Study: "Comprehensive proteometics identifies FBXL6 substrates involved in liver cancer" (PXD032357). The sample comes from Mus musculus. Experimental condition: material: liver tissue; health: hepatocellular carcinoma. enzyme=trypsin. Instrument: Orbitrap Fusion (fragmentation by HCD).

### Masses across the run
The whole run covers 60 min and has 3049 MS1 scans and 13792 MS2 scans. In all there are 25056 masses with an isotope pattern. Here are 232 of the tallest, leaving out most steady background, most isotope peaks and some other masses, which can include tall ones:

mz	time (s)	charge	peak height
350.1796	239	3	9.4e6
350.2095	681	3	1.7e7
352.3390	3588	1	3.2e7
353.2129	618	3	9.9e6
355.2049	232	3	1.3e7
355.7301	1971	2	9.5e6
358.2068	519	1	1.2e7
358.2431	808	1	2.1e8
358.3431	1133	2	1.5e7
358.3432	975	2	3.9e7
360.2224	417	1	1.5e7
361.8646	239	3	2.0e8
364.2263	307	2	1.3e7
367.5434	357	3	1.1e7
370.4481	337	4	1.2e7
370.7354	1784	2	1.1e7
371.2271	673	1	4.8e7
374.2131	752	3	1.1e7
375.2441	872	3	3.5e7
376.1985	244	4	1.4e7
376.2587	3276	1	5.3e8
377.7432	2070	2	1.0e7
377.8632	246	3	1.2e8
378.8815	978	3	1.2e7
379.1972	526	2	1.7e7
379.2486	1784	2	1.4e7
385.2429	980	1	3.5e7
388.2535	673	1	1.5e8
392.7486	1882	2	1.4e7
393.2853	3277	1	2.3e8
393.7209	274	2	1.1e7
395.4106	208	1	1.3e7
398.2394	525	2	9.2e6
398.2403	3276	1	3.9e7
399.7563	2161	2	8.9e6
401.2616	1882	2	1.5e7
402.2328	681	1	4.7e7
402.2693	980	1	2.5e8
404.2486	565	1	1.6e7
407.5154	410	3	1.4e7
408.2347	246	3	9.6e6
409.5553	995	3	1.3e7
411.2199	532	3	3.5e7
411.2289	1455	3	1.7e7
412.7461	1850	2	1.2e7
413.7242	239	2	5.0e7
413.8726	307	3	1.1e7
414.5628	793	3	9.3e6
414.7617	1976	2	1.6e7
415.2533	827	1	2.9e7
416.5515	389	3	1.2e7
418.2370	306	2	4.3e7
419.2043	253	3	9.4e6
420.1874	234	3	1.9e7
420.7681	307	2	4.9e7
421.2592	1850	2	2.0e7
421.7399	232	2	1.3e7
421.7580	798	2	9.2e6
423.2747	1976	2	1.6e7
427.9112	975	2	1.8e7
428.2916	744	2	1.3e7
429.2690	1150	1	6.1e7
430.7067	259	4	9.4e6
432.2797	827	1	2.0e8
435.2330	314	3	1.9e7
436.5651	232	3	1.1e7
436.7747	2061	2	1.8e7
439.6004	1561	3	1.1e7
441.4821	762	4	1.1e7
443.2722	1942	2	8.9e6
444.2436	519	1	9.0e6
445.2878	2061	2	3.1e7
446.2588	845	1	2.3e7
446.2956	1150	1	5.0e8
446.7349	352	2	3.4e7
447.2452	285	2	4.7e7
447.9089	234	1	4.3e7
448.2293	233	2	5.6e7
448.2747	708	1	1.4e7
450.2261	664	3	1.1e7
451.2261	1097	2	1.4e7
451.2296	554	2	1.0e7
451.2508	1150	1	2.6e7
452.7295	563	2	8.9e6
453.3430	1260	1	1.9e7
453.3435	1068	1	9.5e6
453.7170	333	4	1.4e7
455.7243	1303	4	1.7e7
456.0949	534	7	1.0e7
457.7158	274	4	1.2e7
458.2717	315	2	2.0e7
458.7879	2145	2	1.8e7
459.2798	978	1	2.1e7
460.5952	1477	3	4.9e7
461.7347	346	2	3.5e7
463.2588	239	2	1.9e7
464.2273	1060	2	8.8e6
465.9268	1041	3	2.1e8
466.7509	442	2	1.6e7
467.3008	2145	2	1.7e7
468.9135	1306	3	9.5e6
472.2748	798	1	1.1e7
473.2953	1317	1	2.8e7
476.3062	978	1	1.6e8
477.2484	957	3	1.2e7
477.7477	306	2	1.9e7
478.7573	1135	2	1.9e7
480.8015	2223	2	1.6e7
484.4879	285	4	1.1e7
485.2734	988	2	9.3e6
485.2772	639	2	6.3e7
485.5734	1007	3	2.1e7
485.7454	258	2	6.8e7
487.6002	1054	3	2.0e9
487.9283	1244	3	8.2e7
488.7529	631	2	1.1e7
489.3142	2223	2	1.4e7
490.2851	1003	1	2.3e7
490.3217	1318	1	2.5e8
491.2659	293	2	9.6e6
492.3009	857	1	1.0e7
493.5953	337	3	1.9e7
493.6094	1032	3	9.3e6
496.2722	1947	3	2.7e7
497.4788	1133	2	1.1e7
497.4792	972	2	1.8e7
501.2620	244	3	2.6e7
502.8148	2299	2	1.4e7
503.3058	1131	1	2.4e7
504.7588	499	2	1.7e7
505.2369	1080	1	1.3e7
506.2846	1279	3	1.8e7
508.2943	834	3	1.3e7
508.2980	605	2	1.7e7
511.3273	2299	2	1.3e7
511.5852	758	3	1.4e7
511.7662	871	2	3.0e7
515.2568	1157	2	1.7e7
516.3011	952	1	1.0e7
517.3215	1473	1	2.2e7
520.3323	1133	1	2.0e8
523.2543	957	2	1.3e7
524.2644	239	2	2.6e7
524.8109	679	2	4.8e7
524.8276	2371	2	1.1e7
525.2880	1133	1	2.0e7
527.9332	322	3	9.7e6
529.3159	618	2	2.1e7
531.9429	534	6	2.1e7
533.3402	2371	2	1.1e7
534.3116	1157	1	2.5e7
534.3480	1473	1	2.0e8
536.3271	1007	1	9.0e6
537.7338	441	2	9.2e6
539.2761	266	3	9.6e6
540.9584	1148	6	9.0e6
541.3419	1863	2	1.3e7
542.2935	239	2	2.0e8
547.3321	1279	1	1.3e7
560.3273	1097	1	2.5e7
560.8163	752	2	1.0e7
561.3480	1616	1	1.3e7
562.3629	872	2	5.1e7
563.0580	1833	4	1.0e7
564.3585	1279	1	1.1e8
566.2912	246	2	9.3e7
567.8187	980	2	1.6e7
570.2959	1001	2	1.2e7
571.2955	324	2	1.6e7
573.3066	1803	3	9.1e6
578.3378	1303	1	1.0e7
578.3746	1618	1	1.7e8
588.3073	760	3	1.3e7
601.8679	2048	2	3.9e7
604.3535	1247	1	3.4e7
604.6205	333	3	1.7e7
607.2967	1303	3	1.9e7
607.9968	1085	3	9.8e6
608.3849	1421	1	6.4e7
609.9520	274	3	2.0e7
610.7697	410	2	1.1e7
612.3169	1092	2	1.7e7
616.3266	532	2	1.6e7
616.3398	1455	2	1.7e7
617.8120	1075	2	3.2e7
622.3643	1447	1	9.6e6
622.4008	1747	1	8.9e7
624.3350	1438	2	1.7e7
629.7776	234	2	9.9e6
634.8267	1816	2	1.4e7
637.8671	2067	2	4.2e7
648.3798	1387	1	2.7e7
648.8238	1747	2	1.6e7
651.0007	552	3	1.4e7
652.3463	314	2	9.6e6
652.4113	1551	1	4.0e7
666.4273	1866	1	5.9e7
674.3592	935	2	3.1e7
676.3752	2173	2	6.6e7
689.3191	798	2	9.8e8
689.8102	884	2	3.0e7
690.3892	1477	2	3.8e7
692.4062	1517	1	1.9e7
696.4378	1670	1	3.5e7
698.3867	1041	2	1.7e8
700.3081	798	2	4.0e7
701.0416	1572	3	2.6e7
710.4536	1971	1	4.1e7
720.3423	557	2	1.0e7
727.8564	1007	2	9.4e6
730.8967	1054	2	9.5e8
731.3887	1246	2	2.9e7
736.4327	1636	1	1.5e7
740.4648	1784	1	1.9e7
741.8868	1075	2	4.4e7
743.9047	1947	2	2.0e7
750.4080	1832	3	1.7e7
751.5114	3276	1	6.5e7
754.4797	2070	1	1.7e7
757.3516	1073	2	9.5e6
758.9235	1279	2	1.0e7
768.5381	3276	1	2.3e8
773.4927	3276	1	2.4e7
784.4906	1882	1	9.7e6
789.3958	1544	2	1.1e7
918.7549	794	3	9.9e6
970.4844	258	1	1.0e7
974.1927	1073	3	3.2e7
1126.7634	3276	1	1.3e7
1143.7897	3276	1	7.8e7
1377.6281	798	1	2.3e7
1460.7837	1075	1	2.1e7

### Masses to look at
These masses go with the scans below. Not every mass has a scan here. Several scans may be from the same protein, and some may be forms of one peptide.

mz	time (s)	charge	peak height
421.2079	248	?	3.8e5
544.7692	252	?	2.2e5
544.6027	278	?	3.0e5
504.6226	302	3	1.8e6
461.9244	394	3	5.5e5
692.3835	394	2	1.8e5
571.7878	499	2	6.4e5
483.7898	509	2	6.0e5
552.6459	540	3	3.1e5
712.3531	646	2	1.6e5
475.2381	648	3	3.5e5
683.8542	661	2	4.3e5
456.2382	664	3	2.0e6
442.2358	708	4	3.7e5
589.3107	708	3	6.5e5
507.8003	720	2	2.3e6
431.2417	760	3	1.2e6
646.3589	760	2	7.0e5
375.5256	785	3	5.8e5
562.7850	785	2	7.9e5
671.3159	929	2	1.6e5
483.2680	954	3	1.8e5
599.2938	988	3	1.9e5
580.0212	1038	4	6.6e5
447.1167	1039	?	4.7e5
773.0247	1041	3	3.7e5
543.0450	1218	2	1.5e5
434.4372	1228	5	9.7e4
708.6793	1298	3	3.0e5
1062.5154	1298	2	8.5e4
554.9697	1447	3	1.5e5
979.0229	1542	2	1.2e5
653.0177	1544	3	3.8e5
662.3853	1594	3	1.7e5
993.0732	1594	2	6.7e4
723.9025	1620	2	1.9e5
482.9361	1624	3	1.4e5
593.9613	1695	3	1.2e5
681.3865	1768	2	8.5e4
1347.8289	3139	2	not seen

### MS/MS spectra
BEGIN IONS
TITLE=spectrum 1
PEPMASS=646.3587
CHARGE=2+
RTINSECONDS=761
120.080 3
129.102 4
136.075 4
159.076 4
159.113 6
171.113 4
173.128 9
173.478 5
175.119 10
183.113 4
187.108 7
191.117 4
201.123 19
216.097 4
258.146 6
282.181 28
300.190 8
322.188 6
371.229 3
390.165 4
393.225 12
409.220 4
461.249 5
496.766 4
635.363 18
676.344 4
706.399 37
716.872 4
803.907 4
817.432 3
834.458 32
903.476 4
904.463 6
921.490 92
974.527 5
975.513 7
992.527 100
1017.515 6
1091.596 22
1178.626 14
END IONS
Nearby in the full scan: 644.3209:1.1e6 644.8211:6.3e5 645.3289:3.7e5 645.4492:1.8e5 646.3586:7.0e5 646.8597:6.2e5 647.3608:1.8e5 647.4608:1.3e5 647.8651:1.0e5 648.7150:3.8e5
Proposed peptides:
#1 LSVASQAK[GG]AFR: 99%
Protein: SH3 domain-containing protein 19 (Sh3d19, Q91X43)
Peak identities: 120.080 Imm-F, 159.076 int AS, 159.113 int SV-CO, 171.113 int VA, 173.128 a2+, 175.119 y1+, 183.113 b2-H2O+, 187.108 int SV, 201.123 b2+, 216.097 int SQ, 258.146 int SVA, 282.181 b3-H2O+, 300.190 b3+, 322.188 y2+, 371.229 b4+, 393.225 y3+, 409.220 y6-NH3++, 461.249 y7++, 496.766 y8++, 635.363 y4+, 706.399 y5+, 817.432 y6-NH3+, 834.458 y6+, 903.476 y7-H2O+, 904.463 y7-NH3+, 921.490 y7+, 992.527 y8+, 1091.596 y9+, 1178.626 y10+

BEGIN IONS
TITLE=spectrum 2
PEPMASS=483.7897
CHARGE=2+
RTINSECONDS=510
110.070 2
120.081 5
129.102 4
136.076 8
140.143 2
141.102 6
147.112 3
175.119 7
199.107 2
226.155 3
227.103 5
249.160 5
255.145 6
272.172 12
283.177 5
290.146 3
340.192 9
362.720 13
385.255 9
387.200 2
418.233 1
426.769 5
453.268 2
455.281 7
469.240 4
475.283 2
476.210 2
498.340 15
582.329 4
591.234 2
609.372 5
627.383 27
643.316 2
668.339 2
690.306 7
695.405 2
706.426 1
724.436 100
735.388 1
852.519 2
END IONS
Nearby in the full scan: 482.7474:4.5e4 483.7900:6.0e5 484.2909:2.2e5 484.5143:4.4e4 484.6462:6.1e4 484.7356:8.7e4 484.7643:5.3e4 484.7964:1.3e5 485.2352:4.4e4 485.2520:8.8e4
Proposed peptides:
#1 K[GG]PEIIPR: 99%
Protein: SH3 domain-containing protein 19 (Sh3d19, Q91X43)
Peak identities: 175.119 y1+, 199.107 int PE-CO, 227.103 int PE, 255.145 y2-NH3+, 272.172 y2+, 362.720 y6++, 385.255 y3+, 453.268 int PEII, 469.240 b3+, 498.340 y4+, 582.329 b4+, 609.372 y5-H2O+, 627.383 y5+, 695.405 b5+, 706.426 y6-H2O+, 724.436 y6+

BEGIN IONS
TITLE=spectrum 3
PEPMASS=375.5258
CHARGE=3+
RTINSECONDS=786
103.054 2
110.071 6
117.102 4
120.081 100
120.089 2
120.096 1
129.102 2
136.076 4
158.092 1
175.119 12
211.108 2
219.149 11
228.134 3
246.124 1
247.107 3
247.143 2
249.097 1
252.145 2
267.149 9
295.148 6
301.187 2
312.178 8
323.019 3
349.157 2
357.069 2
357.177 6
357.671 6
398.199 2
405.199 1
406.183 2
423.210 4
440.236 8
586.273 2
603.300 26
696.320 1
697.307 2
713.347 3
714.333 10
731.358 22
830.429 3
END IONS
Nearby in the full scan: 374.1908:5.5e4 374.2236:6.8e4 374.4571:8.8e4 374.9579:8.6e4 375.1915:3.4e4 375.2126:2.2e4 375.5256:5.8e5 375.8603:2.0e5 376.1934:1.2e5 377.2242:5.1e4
Proposed peptides:
#1 FFVQYQHR: 99%
Protein: Galectin-9 (Lgals9, O08573)
Peak identities: 110.071 Imm-H, 120.081 Imm-F, 136.076 Imm-Y, 158.092 y1-NH3+, 175.119 y1+, 219.149 int FV-CO, 228.134 int VQ, 247.143 int FV, 267.149 a2+, 312.178 y2+, 357.671 y5-NH3++, 423.210 y3-NH3+, 440.236 y3+, 586.273 y4-NH3+, 603.300 y4+, 714.333 y5-NH3+, 731.358 y5+, 830.429 y6+

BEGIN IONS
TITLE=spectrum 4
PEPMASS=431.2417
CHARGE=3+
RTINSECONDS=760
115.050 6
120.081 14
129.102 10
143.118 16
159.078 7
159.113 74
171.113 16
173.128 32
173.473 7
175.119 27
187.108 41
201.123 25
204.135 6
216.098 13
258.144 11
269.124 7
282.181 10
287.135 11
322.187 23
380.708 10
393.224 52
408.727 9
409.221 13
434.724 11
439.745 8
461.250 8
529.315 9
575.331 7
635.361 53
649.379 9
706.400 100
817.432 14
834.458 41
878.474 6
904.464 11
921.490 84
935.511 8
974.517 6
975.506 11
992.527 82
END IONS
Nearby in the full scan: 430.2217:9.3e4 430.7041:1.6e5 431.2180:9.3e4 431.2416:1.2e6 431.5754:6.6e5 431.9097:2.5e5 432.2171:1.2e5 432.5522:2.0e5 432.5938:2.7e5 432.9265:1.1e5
Same neutral mass as scan 1, in a different charge state and at about the same time. Recurring here: scan 1's y2+, y3+, y4+, y5+, y6+, y7+, y7++ and y8+.
Proposed peptides:
#1 LSVASQAK[GG]AFR: 99%
Protein: SH3 domain-containing protein 19 (Sh3d19, Q91X43)
Peak identities: 120.081 Imm-F, 143.118 int VA-CO, 159.078 int AS, 159.113 int SV-CO, 171.113 int VA, 173.128 a2+, 175.119 y1+, 187.108 int SV, 201.123 b2+, 216.098 int SQ, 258.144 int SVA, 269.124 int ASQ-H2O, 282.181 b3-H2O+, 287.135 int ASQ, 322.187 y2+, 393.224 y3+, 409.221 y6-NH3++, 461.250 y7++, 635.361 y4+, 706.400 y5+, 817.432 y6-NH3+, 834.458 y6+, 904.464 y7-NH3+, 921.490 y7+, 974.517 y8-H2O+, 975.506 y8-NH3+, 992.527 y8+

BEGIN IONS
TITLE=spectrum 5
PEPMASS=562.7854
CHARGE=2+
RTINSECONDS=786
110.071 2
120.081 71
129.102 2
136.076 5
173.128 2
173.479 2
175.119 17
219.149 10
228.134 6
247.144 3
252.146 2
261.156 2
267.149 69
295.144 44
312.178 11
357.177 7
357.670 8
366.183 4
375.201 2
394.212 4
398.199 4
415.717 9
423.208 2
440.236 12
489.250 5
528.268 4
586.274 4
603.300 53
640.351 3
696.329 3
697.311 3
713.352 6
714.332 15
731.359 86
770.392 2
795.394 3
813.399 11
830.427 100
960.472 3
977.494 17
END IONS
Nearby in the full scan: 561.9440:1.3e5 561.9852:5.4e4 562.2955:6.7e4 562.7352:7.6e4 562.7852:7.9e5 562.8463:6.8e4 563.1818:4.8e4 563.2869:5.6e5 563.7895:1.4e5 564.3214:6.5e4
The same neutral mass as scan 3, at another charge and at about the same time. Shared peaks include scan 3's y1+, y2+, y3+, y4+, y5+ and y6+.
Proposed peptides:
#1 FFVQYQHR: 99%
Protein: Galectin-9 (Lgals9, O08573)
Peak identities: 110.071 Imm-H, 120.081 Imm-F, 136.076 Imm-Y, 175.119 y1+, 219.149 int FV-CO, 228.134 int VQ, 247.144 int FV, 267.149 a2+, 295.144 b2+, 312.178 y2+, 357.670 y5-NH3++, 366.183 y5++, 375.201 int FVQ, 394.212 b3+, 415.717 y6++, 423.208 y3-NH3+, 440.236 y3+, 489.250 y7++, 586.274 y4-NH3+, 603.300 y4+, 714.332 y5-NH3+, 731.359 y5+, 813.399 b6+, 830.427 y6+, 960.472 y7-NH3+, 977.494 y7+

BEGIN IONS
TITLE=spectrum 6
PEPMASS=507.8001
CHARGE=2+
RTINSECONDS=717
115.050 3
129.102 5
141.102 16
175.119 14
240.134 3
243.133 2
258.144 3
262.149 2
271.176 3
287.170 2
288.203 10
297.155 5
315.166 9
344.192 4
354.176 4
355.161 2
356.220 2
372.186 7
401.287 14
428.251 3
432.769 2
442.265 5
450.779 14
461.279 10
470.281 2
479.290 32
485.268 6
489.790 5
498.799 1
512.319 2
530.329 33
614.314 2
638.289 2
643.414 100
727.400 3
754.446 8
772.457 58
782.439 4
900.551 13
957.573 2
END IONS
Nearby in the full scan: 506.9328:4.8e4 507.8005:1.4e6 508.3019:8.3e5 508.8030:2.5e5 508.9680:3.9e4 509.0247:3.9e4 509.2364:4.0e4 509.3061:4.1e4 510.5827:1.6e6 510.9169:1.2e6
Proposed peptides:
#1 K[GG]EIEILR: 95%
Protein: Tyrosine-protein kinase JAK1 (Jak1, P52332) (or a close relative)
Peak identities: 175.119 y1+, 243.133 int EI, 271.176 y2-NH3+, 288.203 y2+, 344.192 a2+, 354.176 b2-H2O+, 355.161 b2-NH3+, 356.220 int IEI, 372.186 b2+, 401.287 y3+, 485.268 b3+, 498.799 parent-H2O++, 512.319 y4-H2O+, 530.329 y4+, 614.314 b4+, 643.414 y5+, 727.400 b5+, 754.446 y6-H2O+, 772.457 y6+

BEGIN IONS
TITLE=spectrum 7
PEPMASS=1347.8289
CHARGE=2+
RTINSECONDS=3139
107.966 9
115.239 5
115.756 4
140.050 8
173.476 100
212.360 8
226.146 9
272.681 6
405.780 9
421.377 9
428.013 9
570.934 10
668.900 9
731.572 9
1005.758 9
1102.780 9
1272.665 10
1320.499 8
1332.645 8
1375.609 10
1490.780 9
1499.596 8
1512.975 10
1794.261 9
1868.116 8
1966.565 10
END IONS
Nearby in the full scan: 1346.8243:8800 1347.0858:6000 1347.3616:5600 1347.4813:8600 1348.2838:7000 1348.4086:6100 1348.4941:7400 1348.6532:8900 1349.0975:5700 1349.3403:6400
Proposed peptides: none found

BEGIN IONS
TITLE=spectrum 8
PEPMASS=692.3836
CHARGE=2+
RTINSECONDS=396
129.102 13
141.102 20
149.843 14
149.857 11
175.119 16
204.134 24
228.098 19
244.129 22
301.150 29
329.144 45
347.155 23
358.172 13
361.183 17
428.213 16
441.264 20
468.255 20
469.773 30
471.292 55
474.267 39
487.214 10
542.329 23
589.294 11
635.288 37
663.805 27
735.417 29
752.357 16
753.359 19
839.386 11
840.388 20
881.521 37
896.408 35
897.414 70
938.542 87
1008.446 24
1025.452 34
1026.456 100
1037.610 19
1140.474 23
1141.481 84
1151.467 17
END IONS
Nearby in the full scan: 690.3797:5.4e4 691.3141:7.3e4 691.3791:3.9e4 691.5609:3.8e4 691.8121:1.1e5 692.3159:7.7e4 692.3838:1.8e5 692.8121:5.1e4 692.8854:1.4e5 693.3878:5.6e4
Proposed peptides:
#1 SSATVGPK[GG]APAVGK: 90%
Protein: Histone H2AX (H2ax, P27661)
Peak identities: 129.102 y1-H2O+, 204.134 y2+, 228.098 b3-H2O+, 329.144 b4-H2O+, 347.155 b4+, 428.213 b5-H2O+, 441.264 y8++, 468.255 int GPK[GG]A, 469.773 y9++, 471.292 y5+, 542.329 y6+, 881.521 y8+, 938.542 y9+, 1037.610 y10+

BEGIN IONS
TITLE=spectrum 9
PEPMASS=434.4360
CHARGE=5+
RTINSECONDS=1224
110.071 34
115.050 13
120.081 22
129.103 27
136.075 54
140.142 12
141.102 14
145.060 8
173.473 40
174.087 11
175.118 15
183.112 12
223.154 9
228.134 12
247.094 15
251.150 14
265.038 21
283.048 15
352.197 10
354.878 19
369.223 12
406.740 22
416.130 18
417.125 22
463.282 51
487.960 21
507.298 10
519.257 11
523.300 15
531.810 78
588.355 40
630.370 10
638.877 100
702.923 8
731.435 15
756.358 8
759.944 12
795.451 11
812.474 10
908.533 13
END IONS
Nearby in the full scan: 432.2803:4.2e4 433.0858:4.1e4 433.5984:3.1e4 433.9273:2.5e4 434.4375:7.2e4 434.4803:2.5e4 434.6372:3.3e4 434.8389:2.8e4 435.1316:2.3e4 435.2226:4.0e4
Proposed peptides:
#1 LNSGDYK[GG]TIHLSSIRPPR: 99%
Protein: Staphylococcal nuclease domain-containing protein 1 (Snd1, Q78PY7)
Peak identities: 110.071 Imm-H, 136.075 Imm-Y, 145.060 int SG, 175.118 y1+, 223.154 int IH-CO, 228.134 b2+, 251.150 int IH, 352.197 y3-NH3+, 354.878 y9+++, 369.223 y3+, 406.740 y7++, 463.282 y8++, 523.300 y9-NH3++, 531.810 y9++, 588.355 y10++, 630.370 y11-NH3++, 638.877 y11++, 759.944 y12++, 795.451 y7-NH3+, 812.474 y7+, 908.533 y8-NH3+

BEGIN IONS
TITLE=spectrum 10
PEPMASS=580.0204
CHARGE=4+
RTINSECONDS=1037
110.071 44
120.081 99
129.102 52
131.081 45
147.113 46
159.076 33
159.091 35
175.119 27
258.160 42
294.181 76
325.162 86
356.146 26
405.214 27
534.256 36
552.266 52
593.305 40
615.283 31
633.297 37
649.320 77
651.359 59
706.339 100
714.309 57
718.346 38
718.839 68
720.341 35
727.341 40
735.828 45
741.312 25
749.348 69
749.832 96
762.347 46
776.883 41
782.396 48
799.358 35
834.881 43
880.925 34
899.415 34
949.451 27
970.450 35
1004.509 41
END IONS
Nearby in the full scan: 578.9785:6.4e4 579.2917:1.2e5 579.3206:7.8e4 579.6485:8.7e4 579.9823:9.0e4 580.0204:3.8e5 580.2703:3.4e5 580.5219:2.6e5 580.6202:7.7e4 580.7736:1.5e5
Proposed peptides:
#1 ASFNHFDK[GG]DHGGALGPEEFK: 99%
Protein: Alpha-actinin-4 (Actn4, P57780)
Peak identities: 110.071 Imm-H, 120.081 Imm-F, 129.102 y1-H2O+, 131.081 a2+, 147.113 y1+, 159.076 b2+, 294.181 y2+, 325.162 y5++, 356.146 int PEE, 405.214 y3-H2O+, 534.256 y4-H2O+, 552.266 y4+, 633.297 y16+++, 649.320 y5+, 706.339 y6+, 714.309 b12++, 720.341 y18+++, 741.312 b13-NH3++, 749.348 y19+++, 749.832 b13++, 834.881 b15++, 880.925 y15++, 949.451 y16++, 1004.509 y10+

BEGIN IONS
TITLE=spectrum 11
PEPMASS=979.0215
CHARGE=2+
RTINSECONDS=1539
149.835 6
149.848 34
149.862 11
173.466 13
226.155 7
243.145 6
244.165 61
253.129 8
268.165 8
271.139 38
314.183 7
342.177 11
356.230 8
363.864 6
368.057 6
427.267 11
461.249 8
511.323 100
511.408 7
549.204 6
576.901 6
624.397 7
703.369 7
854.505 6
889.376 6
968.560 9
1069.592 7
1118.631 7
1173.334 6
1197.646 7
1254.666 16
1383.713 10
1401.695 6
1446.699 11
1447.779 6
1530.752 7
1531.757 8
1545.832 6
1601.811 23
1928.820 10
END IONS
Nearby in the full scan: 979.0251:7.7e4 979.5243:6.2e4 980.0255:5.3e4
Proposed peptides:
#1 IK[GG]AFEGQTNTEIPGLPK: 99%
Protein: SH3 domain-containing protein 19 (Sh3d19, Q91X43)
Peak identities: 226.155 y2-H2O+, 244.165 y2+, 268.165 int IPG, 314.183 int K[GG]A, 356.230 b2+, 427.267 b3+, 461.249 int K[GG]AF, 511.323 y5+, 624.397 y6+, 703.369 b5+, 854.505 y8+, 968.560 y9+, 1069.592 y10+, 1197.646 y11+, 1254.666 y12+, 1383.713 y13+, 1446.699 b12+, 1530.752 y14+, 1531.757 y14+ iso1, 1601.811 y15+

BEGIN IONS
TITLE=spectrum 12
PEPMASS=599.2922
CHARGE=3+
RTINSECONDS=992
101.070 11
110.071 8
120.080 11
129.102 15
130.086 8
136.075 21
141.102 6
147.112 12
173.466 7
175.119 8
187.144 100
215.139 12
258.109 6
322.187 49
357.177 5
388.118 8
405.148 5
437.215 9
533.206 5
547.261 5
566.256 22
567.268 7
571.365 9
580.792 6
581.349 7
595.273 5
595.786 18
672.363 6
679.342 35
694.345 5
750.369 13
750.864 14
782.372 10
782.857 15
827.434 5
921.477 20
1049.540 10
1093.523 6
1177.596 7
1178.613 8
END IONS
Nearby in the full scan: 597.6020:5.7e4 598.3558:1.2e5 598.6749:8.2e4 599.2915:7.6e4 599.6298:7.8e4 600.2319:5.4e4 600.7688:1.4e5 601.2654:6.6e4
Proposed peptides:
#1 TIQEM[Oxidation]QQK[GG]LEDFR: 99%
Protein: Alpha-actinin-4 (Actn4, P57780)
Peak identities: 101.070 Imm-Q, 120.080 Imm-F, 175.119 y1+, 187.144 a2+, 215.139 b2+, 258.109 int QE, 322.187 y2+, 437.215 y3+, 533.206 int QEM[Oxidation]Q, 566.256 y4+, 580.792 y8-NH3++, 679.342 y5+, 782.372 y11-H2O++, 782.857 y11-NH3++, 921.477 y6+, 1049.540 y7+, 1177.596 y8+

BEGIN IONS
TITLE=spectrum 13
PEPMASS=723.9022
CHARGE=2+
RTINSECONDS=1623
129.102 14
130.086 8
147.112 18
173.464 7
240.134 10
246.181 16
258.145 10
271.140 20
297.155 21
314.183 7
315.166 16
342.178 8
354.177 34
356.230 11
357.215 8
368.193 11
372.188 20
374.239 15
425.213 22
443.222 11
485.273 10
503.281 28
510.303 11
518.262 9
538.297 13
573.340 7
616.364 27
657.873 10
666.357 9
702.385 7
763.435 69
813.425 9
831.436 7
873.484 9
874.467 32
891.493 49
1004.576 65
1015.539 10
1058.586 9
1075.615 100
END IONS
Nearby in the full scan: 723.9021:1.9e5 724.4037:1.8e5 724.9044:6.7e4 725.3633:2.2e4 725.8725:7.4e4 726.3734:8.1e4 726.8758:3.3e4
Proposed peptides:
#1 EK[GG]ALQFLEQVK: 99%
Protein: T-complex protein 1 subunit zeta (Cct6a, P80317)
Peak identities: 129.102 y1-H2O+, 130.086 y1-NH3+, 147.112 y1+, 246.181 y2+, 314.183 int K[GG]A, 354.177 b2-H2O+, 356.230 y3-H2O+, 357.215 y3-NH3+, 372.188 b2+, 374.239 y3+, 425.213 b3-H2O+, 443.222 b3+, 485.273 y4-H2O+, 503.281 y4+, 518.262 int QFLE, 538.297 b4-H2O+, 616.364 y5+, 666.357 b5-H2O+, 763.435 y6+, 813.425 b6-H2O+, 831.436 b6+, 873.484 y7-H2O+, 874.467 y7-NH3+, 891.493 y7+, 1004.576 y8+, 1058.586 y9-NH3+, 1075.615 y9+

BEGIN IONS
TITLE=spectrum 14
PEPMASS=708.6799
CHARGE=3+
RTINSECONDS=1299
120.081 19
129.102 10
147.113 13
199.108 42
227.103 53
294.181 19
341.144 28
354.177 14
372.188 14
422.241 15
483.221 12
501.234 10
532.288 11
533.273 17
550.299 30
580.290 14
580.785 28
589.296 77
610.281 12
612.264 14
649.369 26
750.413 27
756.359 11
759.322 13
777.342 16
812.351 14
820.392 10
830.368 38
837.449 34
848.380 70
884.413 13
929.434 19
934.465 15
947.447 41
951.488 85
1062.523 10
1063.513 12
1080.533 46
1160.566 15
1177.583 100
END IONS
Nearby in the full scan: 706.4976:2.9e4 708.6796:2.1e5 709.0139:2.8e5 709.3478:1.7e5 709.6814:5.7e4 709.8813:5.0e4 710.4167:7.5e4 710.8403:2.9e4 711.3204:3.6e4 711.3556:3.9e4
Proposed peptides:
#1 EK[GG]EEFAVPENSTVQQFK: 99%
Protein: Ubiquilin-2 (Ubqln2, Q9QZM0)
Peak identities: 120.081 Imm-F, 129.102 y1-H2O+, 147.113 y1+, 199.108 int PE-CO, 227.103 int PE, 294.181 y2+, 341.144 int PEN, 354.177 b2-H2O+, 372.188 b2+, 422.241 y3+, 483.221 b3-H2O+, 501.234 b3+, 532.288 y4-H2O+, 533.273 y4-NH3+, 550.299 y4+, 580.290 y10-H2O++, 580.785 y10-NH3++, 589.296 y10++, 612.264 b4-H2O+, 649.369 y5+, 750.413 y6+, 777.342 b5+, 830.368 b6-H2O+, 837.449 y7+, 848.380 b6+, 929.434 b7-H2O+, 934.465 y8-NH3+, 947.447 b7+, 951.488 y8+, 1062.523 y9-H2O+, 1063.513 y9-NH3+, 1080.533 y9+, 1160.566 y10-NH3+, 1177.583 y10+

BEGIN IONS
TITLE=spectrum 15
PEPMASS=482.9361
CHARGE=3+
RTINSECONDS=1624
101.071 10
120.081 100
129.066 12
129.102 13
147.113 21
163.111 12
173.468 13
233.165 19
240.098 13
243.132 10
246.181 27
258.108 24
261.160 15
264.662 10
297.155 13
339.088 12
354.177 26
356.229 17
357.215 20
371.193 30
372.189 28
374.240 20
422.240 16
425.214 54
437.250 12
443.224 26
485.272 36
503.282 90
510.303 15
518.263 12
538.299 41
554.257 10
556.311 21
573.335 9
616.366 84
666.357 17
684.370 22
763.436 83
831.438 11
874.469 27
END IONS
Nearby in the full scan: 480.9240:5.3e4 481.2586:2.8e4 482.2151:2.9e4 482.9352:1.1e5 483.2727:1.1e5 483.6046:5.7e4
The same neutral mass as scan 13, in a different charge state and at about the same time. Shared peaks include that scan's b3+, b6+, y1+, y2+, y3+, y4+, y5+ and y6+.
Proposed peptides:
#1 EK[GG]ALQFLEQVK: 99%
Protein: T-complex protein 1 subunit zeta (Cct6a, P80317)
Peak identities: 101.071 Imm-Q, 120.081 Imm-F, 129.102 y1-H2O+, 147.113 y1+, 233.165 int FL-CO, 240.098 int EQ-H2O, 243.132 int LE, 246.181 y2+, 258.108 int EQ, 261.160 int FL, 354.177 b2-H2O+, 356.229 y3-H2O+, 357.215 y3-NH3+, 371.193 int LEQ, 372.189 b2+, 374.240 y3+, 425.214 b3-H2O+, 443.224 b3+, 485.272 y4-H2O+, 503.282 y4+, 518.263 int QFLE, 538.299 b4-H2O+, 556.311 b4+, 616.366 y5+, 666.357 b5-H2O+, 684.370 b5+, 763.436 y6+, 831.438 b6+, 874.469 y7-NH3+

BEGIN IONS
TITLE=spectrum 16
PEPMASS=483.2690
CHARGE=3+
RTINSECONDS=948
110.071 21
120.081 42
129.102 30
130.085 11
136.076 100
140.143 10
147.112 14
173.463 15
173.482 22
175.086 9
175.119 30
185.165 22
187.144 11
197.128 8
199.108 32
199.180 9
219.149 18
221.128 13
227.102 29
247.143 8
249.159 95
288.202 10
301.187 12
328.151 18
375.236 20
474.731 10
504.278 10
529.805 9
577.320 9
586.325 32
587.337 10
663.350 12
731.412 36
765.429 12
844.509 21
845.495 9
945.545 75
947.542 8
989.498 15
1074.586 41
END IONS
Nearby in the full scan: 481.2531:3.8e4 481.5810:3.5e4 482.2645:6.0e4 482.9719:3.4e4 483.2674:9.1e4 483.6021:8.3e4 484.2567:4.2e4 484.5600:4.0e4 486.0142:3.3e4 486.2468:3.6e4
Proposed peptides:
#1 YIPETLNK[GG]SIR: 99%
Protein: Tyrosine-protein kinase JAK1 (Jak1, P52332)
Peak identities: 136.076 Imm-Y, 175.119 y1+, 199.108 int PE-CO, 227.102 int PE, 249.159 a2+, 288.202 y2+, 328.151 int PET, 375.236 y3+, 577.320 y9-H2O++, 586.325 y9++, 731.412 y5+, 844.509 y6+, 945.545 y7+, 1074.586 y8+

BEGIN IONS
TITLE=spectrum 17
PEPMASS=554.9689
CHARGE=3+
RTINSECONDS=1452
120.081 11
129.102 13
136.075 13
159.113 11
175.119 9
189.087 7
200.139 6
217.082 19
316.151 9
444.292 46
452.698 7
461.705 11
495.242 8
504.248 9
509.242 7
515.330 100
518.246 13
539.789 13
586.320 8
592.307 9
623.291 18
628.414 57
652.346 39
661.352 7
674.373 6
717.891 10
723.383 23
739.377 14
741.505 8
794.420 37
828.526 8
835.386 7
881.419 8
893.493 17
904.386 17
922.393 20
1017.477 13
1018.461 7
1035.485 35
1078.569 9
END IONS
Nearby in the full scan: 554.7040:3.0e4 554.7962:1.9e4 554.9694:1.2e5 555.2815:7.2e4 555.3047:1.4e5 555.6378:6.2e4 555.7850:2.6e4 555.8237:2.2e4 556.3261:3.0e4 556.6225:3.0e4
Proposed peptides:
#1 K[GG]HQDPDSLIAGVIR: 99%
Protein: TBC1 domain family member 17 (Tbc1d17, Q8BYH7)
Peak identities: 175.119 y1+, 316.151 int DSL, 444.292 y4+, 452.698 b7-H2O++, 461.705 b7++, 509.242 b8-H2O++, 515.330 y5+, 518.246 b8++, 623.291 b4+, 628.414 y6+, 741.505 y7+, 828.526 y8+, 904.386 b7-H2O+, 922.393 b7+, 1017.477 b8-H2O+, 1018.461 b8-NH3+, 1035.485 b8+

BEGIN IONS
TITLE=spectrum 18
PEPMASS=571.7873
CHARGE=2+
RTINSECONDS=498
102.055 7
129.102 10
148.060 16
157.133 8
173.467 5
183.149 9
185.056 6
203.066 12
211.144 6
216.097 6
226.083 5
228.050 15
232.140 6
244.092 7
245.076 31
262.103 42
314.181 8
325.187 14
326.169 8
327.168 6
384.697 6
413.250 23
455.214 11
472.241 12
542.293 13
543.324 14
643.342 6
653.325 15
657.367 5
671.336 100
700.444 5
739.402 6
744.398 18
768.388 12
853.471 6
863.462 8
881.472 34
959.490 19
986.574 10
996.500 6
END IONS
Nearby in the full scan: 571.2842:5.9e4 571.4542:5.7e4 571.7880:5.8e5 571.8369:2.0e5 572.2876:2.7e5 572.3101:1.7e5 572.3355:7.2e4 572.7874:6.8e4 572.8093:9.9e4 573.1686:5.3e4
Proposed peptides:
#1 K[GG]AVEEPLNE: 99%
Protein: CD47 antigen (Rh-related antigen, integrin-associated signal transducer) (Cd47, A0A2R8VI94)
Peak identities: 102.055 Imm-E, 148.060 y1+, 183.149 int PL-CO, 211.144 int PL, 244.092 y2-H2O+, 245.076 y2-NH3+, 262.103 y2+, 314.181 b2+, 325.187 int PLN, 327.168 b5-H2O++, 384.697 b6++, 413.250 b3+, 455.214 y4-NH3+, 472.241 y4+, 542.293 b4+, 643.342 a5+, 653.325 b5-H2O+, 671.336 b5+, 768.388 b6+, 853.471 a7+, 863.462 b7-H2O+, 881.472 b7+

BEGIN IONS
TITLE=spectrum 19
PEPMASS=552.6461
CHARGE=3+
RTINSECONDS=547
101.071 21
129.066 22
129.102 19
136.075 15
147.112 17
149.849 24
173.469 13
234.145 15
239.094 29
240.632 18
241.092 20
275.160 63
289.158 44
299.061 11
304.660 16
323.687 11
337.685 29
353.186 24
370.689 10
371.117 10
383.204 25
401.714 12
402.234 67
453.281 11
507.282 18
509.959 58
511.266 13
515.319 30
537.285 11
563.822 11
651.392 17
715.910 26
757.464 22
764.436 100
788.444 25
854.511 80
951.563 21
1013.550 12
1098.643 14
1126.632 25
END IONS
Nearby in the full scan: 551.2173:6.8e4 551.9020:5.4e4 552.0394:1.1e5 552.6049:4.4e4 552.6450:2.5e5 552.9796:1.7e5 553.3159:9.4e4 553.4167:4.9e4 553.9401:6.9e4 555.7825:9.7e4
Proposed peptides:
#1 GAPERPPPPK[GG]LPASK: 99%
Protein: SH3 domain-containing protein 19 (Sh3d19, Q91X43)
Peak identities: 101.071 a2+, 129.066 b2+, 129.102 y1-H2O+, 147.112 y1+, 234.145 y2+, 304.660 b6++, 353.186 b7++, 383.204 int PER, 401.714 b8++, 402.234 y4+, 453.281 int PK[GG]L, 509.959 y13+++, 511.266 b5+, 515.319 y5+, 651.392 y11++, 715.910 y12++, 757.464 y6+, 764.436 y13++, 854.511 y7+, 951.563 y8+

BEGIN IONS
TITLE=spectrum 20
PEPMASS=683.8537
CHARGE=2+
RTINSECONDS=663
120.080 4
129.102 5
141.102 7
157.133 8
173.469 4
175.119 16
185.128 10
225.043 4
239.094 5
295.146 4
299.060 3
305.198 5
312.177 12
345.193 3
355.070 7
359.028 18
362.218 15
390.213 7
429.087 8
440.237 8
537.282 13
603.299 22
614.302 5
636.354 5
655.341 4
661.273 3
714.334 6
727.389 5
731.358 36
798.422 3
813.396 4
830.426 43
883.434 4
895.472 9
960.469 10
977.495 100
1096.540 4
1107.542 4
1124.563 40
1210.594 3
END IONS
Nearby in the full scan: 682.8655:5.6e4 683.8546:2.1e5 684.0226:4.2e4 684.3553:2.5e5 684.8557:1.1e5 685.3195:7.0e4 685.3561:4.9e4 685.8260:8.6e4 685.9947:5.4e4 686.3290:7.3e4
Relative to scan 5, this peptide measures about 242.14 Da heavier. Shared peaks include that scan's y1+, y2+, y3+, y4+, y5+, y6+ and y7+. Moved by the same mass: that scan's b2+ to 537.282 (b3+ here), b3+ to 636.354 (b4+ here).
Proposed peptides:
#1 K[GG]FFVQYQHR: 99%
Protein: Galectin-9 (Lgals9, O08573)
Peak identities: 120.080 Imm-F, 175.119 y1+, 295.146 int FF, 312.177 y2+, 362.218 a2+, 390.213 b2+, 440.237 y3+, 537.282 b3+, 603.299 y4+, 636.354 b4+, 714.334 y5-NH3+, 731.358 y5+, 813.396 y6-NH3+, 830.426 y6+, 960.469 y7-NH3+, 977.495 y7+, 1107.542 y8-NH3+, 1124.563 y8+

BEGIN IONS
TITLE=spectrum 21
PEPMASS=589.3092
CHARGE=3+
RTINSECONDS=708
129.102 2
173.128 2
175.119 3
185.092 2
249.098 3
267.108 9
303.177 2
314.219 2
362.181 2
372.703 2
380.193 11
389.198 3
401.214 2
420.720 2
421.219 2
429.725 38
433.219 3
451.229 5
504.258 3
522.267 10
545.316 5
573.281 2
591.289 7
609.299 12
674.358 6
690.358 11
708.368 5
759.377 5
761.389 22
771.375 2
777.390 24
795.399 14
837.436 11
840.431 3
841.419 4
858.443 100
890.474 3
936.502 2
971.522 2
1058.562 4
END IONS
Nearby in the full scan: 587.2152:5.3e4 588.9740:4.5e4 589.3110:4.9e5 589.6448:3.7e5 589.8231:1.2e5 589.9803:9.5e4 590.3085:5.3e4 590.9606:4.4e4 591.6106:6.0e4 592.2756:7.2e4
Proposed peptides:
#1 EHIAASVSIPSEK[GG]QR: 99%
Protein: Large proline-rich protein BAG6 (Bag6, Q9Z1R2)
Peak identities: 175.119 y1+, 185.092 int PS, 249.098 b2-H2O+, 267.108 b2+, 303.177 y2+, 362.181 b3-H2O+, 380.193 b3+, 389.198 b8-H2O++, 420.720 y6-H2O++, 429.725 y6++, 433.219 b4-H2O+, 451.229 b4+, 504.258 b5-H2O+, 522.267 b5+, 545.316 y3+, 591.289 b6-H2O+, 609.299 b6+, 674.358 y4+, 690.358 b7-H2O+, 708.368 b7+, 761.389 y5+, 777.390 b8-H2O+, 795.399 b8+, 840.431 y6-H2O+, 841.419 y6-NH3+, 858.443 y6+, 890.474 b9-H2O+, 971.522 y7+, 1058.562 y8+

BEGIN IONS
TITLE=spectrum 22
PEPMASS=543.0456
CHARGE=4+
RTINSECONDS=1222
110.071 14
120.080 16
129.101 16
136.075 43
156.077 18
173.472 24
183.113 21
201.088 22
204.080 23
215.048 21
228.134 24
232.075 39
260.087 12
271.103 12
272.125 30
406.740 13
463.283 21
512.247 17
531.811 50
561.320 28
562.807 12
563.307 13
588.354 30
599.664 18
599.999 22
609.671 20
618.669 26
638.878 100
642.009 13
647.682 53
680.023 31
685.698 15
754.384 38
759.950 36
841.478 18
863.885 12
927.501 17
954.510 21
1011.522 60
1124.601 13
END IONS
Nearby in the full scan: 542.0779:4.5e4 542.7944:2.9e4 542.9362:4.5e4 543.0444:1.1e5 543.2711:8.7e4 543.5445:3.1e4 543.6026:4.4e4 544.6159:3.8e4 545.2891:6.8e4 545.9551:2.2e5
Proposed peptides:
#1 LNSGDYK[GG]TIHLSSIRPPR picked at isotope +1: 99%
Protein: Staphylococcal nuclease domain-containing protein 1 (Snd1, Q78PY7)
Peak identities: 110.071 Imm-H, 136.075 Imm-Y, 228.134 b2+, 260.087 int SGD, 406.740 y7++, 463.283 y8++, 531.811 y9++, 561.320 y13+++, 588.354 y10++, 599.664 y14+++, 599.999 y14+++ iso1, 618.669 y15+++, 638.878 y11++, 647.682 y16+++, 685.698 y17+++, 759.950 y12++, 841.478 y13++, 927.501 y15++

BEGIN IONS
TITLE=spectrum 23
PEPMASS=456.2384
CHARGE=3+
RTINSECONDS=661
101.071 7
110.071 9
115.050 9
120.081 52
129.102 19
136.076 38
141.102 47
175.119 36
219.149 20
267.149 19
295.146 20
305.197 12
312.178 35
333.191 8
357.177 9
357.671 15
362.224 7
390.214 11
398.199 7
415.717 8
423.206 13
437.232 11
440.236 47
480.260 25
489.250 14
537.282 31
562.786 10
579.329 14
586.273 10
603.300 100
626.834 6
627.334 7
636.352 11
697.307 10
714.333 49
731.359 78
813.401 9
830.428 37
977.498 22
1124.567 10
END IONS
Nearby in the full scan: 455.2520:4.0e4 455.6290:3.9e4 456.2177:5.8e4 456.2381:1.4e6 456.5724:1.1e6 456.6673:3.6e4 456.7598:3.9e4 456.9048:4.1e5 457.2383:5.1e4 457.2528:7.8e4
Same neutral mass as scan 20, at another charge and at about the same time. Recurring here: that scan's y1+, y2+, y3+, y4+, y5+, y6+, y7+ and y8+.
Proposed peptides:
#1 K[GG]FFVQYQHR: 99%
Protein: Galectin-9 (Lgals9, O08573)
Peak identities: 101.071 Imm-Q, 110.071 Imm-H, 120.081 Imm-F, 136.076 Imm-Y, 175.119 y1+, 267.149 int FF-CO, 295.146 int FF, 312.178 y2+, 357.671 y5-NH3++, 390.214 b2+, 415.717 y6++, 423.206 y3-NH3+, 440.236 y3+, 489.250 y7++, 537.282 b3+, 562.786 y8++, 586.273 y4-NH3+, 603.300 y4+, 636.352 b4+, 714.333 y5-NH3+, 731.359 y5+, 813.401 y6-NH3+, 830.428 y6+, 977.498 y7+, 1124.567 y8+

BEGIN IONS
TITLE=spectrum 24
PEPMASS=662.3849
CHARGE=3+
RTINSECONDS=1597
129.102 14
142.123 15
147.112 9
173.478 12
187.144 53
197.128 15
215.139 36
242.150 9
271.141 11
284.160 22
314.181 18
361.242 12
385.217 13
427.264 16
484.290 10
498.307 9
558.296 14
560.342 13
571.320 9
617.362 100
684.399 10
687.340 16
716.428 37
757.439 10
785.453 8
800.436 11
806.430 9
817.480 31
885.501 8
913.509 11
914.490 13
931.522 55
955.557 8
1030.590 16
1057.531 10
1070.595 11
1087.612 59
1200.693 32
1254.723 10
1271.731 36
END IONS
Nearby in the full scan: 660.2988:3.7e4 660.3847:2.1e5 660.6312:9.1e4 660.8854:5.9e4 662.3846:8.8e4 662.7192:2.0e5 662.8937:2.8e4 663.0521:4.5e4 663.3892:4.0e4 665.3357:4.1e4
Proposed peptides:
#1 ITSVAK[GG]ALGVNTVGAQTLK: 99%
Protein: L-serine dehydratase/L-threonine deaminase (Sds, Q8VBT2)
Peak identities: 129.102 y1-H2O+, 147.112 y1+, 187.144 a2+, 197.128 b2-H2O+, 215.139 b2+, 242.150 int ALG, 271.141 int GVN, 284.160 b3-H2O+, 314.181 int AK[GG], 361.242 y3+, 385.217 int AK[GG]A, 427.264 int K[GG]AL, 484.290 int VAK[GG]A, 498.307 int AK[GG]AL, 560.342 y5+, 617.362 y6+, 716.428 y7+, 757.439 y14++, 785.453 b7+, 817.480 y8+, 913.509 y9-H2O+, 914.490 y9-NH3+, 931.522 y9+, 955.557 b9+, 1030.590 y10+, 1087.612 y11+, 1200.693 y12+, 1271.731 y13+

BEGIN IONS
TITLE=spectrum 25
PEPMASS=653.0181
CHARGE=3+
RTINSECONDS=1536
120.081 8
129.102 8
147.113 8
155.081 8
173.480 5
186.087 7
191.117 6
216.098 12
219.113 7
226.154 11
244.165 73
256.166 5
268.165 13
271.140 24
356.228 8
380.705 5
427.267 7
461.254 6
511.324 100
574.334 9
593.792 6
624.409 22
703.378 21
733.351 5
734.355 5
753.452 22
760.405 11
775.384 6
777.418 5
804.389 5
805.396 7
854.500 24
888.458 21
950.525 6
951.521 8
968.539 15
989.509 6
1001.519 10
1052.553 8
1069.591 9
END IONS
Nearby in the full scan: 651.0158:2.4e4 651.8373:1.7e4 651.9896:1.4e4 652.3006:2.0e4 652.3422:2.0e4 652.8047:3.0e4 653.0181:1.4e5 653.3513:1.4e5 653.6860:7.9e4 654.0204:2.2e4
The same neutral mass as scan 11, at another charge and at about the same time. The peaks in common include that scan's b3+, b5+, y2+, y5+, y6+, y8+, y9+ and y10+.
Proposed peptides:
#1 IK[GG]AFEGQTNTEIPGLPK: 99%
Protein: SH3 domain-containing protein 19 (Sh3d19, Q91X43)
Peak identities: 120.081 Imm-F, 129.102 y1-H2O+, 147.113 y1+, 155.081 int PG, 186.087 int GQ, 191.117 int AF-CO, 216.098 int TN, 219.113 int AF, 226.154 y2-H2O+, 244.165 y2+, 256.166 y5++, 268.165 int IPG, 356.228 b2+, 380.705 b6++, 427.267 b3+, 461.254 int K[GG]AF, 511.324 y5+, 574.334 b4+, 593.792 b10-H2O++, 624.409 y6+, 703.378 b5+, 753.452 y7+, 760.405 b6+, 854.500 y8+, 888.458 b7+, 950.525 y9-H2O+, 951.521 y9-NH3+, 968.539 y9+, 989.509 b8+, 1052.553 y10-NH3+, 1069.591 y10+

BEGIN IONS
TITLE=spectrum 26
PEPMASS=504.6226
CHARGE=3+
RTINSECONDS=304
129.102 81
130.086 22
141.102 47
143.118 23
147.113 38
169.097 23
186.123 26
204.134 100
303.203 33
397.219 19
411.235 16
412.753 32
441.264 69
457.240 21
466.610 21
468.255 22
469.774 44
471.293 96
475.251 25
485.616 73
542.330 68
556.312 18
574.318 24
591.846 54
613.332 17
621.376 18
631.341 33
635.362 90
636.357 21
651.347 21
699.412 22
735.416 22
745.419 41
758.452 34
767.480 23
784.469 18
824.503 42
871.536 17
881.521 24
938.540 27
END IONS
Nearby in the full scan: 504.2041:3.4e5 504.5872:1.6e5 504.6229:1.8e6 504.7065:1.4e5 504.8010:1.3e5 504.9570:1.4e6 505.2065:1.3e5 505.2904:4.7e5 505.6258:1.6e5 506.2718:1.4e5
Against scan 8, this peptide measures about 128.09 Da heavier. Shared peaks include that scan's y2+, y5+, y6+, y8+, y8++, y9+ and y9++. Shifted by that mass: that scan's b4+ to 475.251 (b5+ here).
Proposed peptides:
#1 KSSATVGPK[GG]APAVGK: 99%
Protein: Histone H2AX (H2ax, P27661)
Peak identities: 129.102 y1-H2O+, 130.086 y1-NH3+, 141.102 int AP-CO, 147.113 y1+, 169.097 int AP, 186.123 y2-H2O+, 204.134 y2+, 303.203 y3+, 397.219 int GPK[GG], 411.235 int PK[GG]A, 441.264 y8++, 457.240 b5-H2O+, 468.255 int GPK[GG]A, 469.774 y9++, 471.293 y5+, 475.251 b5+, 542.330 y6+, 556.312 b6-H2O+, 574.318 b6+, 613.332 b7-H2O+, 631.341 b7+, 784.469 y7+, 881.521 y8+, 938.540 y9+

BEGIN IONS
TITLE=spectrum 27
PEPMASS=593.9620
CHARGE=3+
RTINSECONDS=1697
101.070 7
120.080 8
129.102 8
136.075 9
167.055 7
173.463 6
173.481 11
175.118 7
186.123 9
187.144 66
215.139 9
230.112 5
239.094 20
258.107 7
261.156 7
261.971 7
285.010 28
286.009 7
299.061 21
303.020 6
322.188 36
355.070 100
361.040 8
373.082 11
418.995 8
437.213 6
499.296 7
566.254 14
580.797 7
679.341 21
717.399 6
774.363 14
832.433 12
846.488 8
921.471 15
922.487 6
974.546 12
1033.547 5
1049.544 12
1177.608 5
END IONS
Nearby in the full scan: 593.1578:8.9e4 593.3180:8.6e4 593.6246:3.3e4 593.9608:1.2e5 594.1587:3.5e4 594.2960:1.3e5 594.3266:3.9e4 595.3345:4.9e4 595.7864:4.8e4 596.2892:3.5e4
Against scan 12, this peptide measures about 15.99 Da lighter. Shared peaks include scan 12's y1+, y2+, y3+, y4+, y5+, y6+, y7+ and y8+.
Proposed peptides:
#1 TIQEMQQK[GG]LEDFR: 99%
Protein: Alpha-actinin-4 (Actn4, P57780)
Peak identities: 101.070 Imm-Q, 120.080 Imm-F, 175.118 y1+, 187.144 a2+, 215.139 b2+, 322.188 y2+, 437.213 y3+, 566.254 y4+, 580.797 y8-NH3++, 679.341 y5+, 774.363 y11-H2O++, 921.471 y6+, 1049.544 y7+, 1177.608 y8+

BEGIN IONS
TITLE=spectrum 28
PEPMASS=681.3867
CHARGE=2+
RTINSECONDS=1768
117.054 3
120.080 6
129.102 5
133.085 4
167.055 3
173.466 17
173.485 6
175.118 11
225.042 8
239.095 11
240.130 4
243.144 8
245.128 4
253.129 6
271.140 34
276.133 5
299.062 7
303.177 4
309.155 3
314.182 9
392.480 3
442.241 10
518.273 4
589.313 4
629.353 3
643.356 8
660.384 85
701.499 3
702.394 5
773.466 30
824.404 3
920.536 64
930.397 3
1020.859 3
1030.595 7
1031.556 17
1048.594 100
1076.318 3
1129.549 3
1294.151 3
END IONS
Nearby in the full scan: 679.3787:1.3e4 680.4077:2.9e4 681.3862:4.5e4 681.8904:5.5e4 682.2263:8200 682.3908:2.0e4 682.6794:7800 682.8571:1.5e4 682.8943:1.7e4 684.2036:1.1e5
Proposed peptides:
#1 AK[GG]QFLPFLQR: 99%
Protein: Staphylococcal nuclease domain-containing protein 1 (Snd1, Q78PY7)
Peak identities: 120.080 Imm-F, 175.118 y1+, 245.128 int PF, 276.133 int QF, 303.177 y2+, 314.182 b2+, 442.241 b3+, 518.273 int K[GG]QF, 589.313 b4+, 643.356 y5-NH3+, 660.384 y5+, 702.394 b5+, 773.466 y6+, 920.536 y7+, 1048.594 y8+

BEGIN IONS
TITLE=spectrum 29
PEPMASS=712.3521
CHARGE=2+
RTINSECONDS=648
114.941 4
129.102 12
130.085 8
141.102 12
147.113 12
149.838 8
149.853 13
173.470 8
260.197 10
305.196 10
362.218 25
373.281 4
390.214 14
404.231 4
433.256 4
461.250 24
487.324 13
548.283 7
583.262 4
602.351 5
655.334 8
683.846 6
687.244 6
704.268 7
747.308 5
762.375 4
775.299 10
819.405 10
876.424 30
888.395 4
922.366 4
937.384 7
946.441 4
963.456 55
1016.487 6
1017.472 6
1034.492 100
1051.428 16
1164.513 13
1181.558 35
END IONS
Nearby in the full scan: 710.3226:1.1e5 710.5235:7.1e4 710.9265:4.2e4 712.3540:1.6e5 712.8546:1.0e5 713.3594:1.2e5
Proposed peptides:
#1 K[GG]FASGGC[Carbamidomethyl]DNLIK: 99%
Protein: Protein SEC13 homolog (Sec13, Q9D1M0)
Peak identities: 129.102 y1-H2O+, 130.085 y1-NH3+, 147.113 y1+, 260.197 y2+, 362.218 a2+, 373.281 y3+, 390.214 b2+, 433.256 a3+, 461.250 b3+, 487.324 y4+, 548.283 b4+, 602.351 y5+, 762.375 y6+, 819.405 y7+, 876.424 y8+, 937.384 b8+, 963.456 y9+, 1016.487 y10-H2O+, 1017.472 y10-NH3+, 1034.492 y10+, 1051.428 b9+, 1164.513 b10+, 1181.558 y11+

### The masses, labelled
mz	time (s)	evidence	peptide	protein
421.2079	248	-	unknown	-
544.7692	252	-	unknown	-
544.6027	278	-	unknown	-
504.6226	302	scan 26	KSSATVGPK[GG]APAVGK	H2ax
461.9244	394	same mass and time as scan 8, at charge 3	SSATVGPK[GG]APAVGK	H2ax
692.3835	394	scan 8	SSATVGPK[GG]APAVGK	H2ax
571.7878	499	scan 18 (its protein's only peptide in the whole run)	K[GG]AVEEPLNE	Cd47 (rests on one peptide)
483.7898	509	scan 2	K[GG]PEIIPR	Sh3d19
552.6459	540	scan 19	GAPERPPPPK[GG]LPASK	Sh3d19
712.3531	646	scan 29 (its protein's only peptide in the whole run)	K[GG]FASGGC[Carbamidomethyl]DNLIK	Sec13 (rests on one peptide)
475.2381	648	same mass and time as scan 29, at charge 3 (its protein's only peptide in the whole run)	K[GG]FASGGC[Carbamidomethyl]DNLIK	Sec13 (rests on one peptide)
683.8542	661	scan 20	K[GG]FFVQYQHR	Lgals9
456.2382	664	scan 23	K[GG]FFVQYQHR	Lgals9
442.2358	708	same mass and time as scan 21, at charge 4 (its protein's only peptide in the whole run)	EHIAASVSIPSEK[GG]QR	Bag6 (rests on one peptide)
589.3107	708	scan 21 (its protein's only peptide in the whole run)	EHIAASVSIPSEK[GG]QR	Bag6 (rests on one peptide)
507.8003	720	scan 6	K[GG]EIEILR	Jak1 (or a close relative)
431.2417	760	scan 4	LSVASQAK[GG]AFR	Sh3d19
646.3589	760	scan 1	LSVASQAK[GG]AFR	Sh3d19
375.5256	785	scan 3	FFVQYQHR	Lgals9
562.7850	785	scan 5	FFVQYQHR	Lgals9
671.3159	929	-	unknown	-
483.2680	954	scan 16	YIPETLNK[GG]SIR	Jak1
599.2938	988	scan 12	TIQEM[Oxidation]QQK[GG]LEDFR	Actn4
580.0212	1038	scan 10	ASFNHFDK[GG]DHGGALGPEEFK	Actn4
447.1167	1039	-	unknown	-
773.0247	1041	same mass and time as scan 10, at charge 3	ASFNHFDK[GG]DHGGALGPEEFK	Actn4
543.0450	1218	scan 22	LNSGDYK[GG]TIHLSSIRPPR picked at isotope +1	Snd1
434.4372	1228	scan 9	LNSGDYK[GG]TIHLSSIRPPR	Snd1
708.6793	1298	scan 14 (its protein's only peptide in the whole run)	EK[GG]EEFAVPENSTVQQFK	Ubqln2 (rests on one peptide)
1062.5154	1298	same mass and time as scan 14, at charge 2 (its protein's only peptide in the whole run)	EK[GG]EEFAVPENSTVQQFK	Ubqln2 (rests on one peptide)
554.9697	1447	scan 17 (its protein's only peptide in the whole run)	K[GG]HQDPDSLIAGVIR	Tbc1d17 (rests on one peptide)
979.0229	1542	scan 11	IK[GG]AFEGQTNTEIPGLPK	Sh3d19
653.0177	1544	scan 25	IK[GG]AFEGQTNTEIPGLPK	Sh3d19
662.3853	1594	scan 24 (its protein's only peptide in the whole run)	ITSVAK[GG]ALGVNTVGAQTLK	Sds (rests on one peptide)
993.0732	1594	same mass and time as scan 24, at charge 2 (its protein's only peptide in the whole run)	ITSVAK[GG]ALGVNTVGAQTLK	Sds (rests on one peptide)
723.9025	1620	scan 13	EK[GG]ALQFLEQVK	Cct6a
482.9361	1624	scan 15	EK[GG]ALQFLEQVK	Cct6a
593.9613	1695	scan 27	TIQEMQQK[GG]LEDFR	Actn4
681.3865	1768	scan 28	AK[GG]QFLPFLQR	Snd1
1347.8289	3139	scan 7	unknown	-

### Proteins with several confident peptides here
- Scans 1, 2, 4, 11, 19 and 25: 4 peptides of SH3 domain-containing protein 19 (Sh3d19, Q91X43). These scans cover residues 17-40, 170-180 and 341-355 of its 789 residues.
- Scans 3, 5, 20 and 23: 2 peptides of Galectin-9 (Lgals9, O08573). These scans cover residues 116-124 of its 353 residues.
- Scans 6 and 16: 2 peptides of Tyrosine-protein kinase JAK1 (Jak1, P52332). These scans cover residues 220-230 and 923-929 of its 1153 residues. 1 of the peptides could also come from a close relative.
- Scans 8 and 26: 2 peptides of Histone H2AX (H2ax, P27661). These scans cover residues 120-134 of its 143 residues.
- Scans 9, 22 and 28: 2 peptides of Staphylococcal nuclease domain-containing protein 1 (Snd1, Q78PY7). These scans cover residues 360-377 and 514-523 of its 910 residues.
- Scans 10, 12 and 27: 2 peptides of Alpha-actinin-4 (Actn4, P57780). These scans cover residues 325-337 and 773-792 of its 912 residues.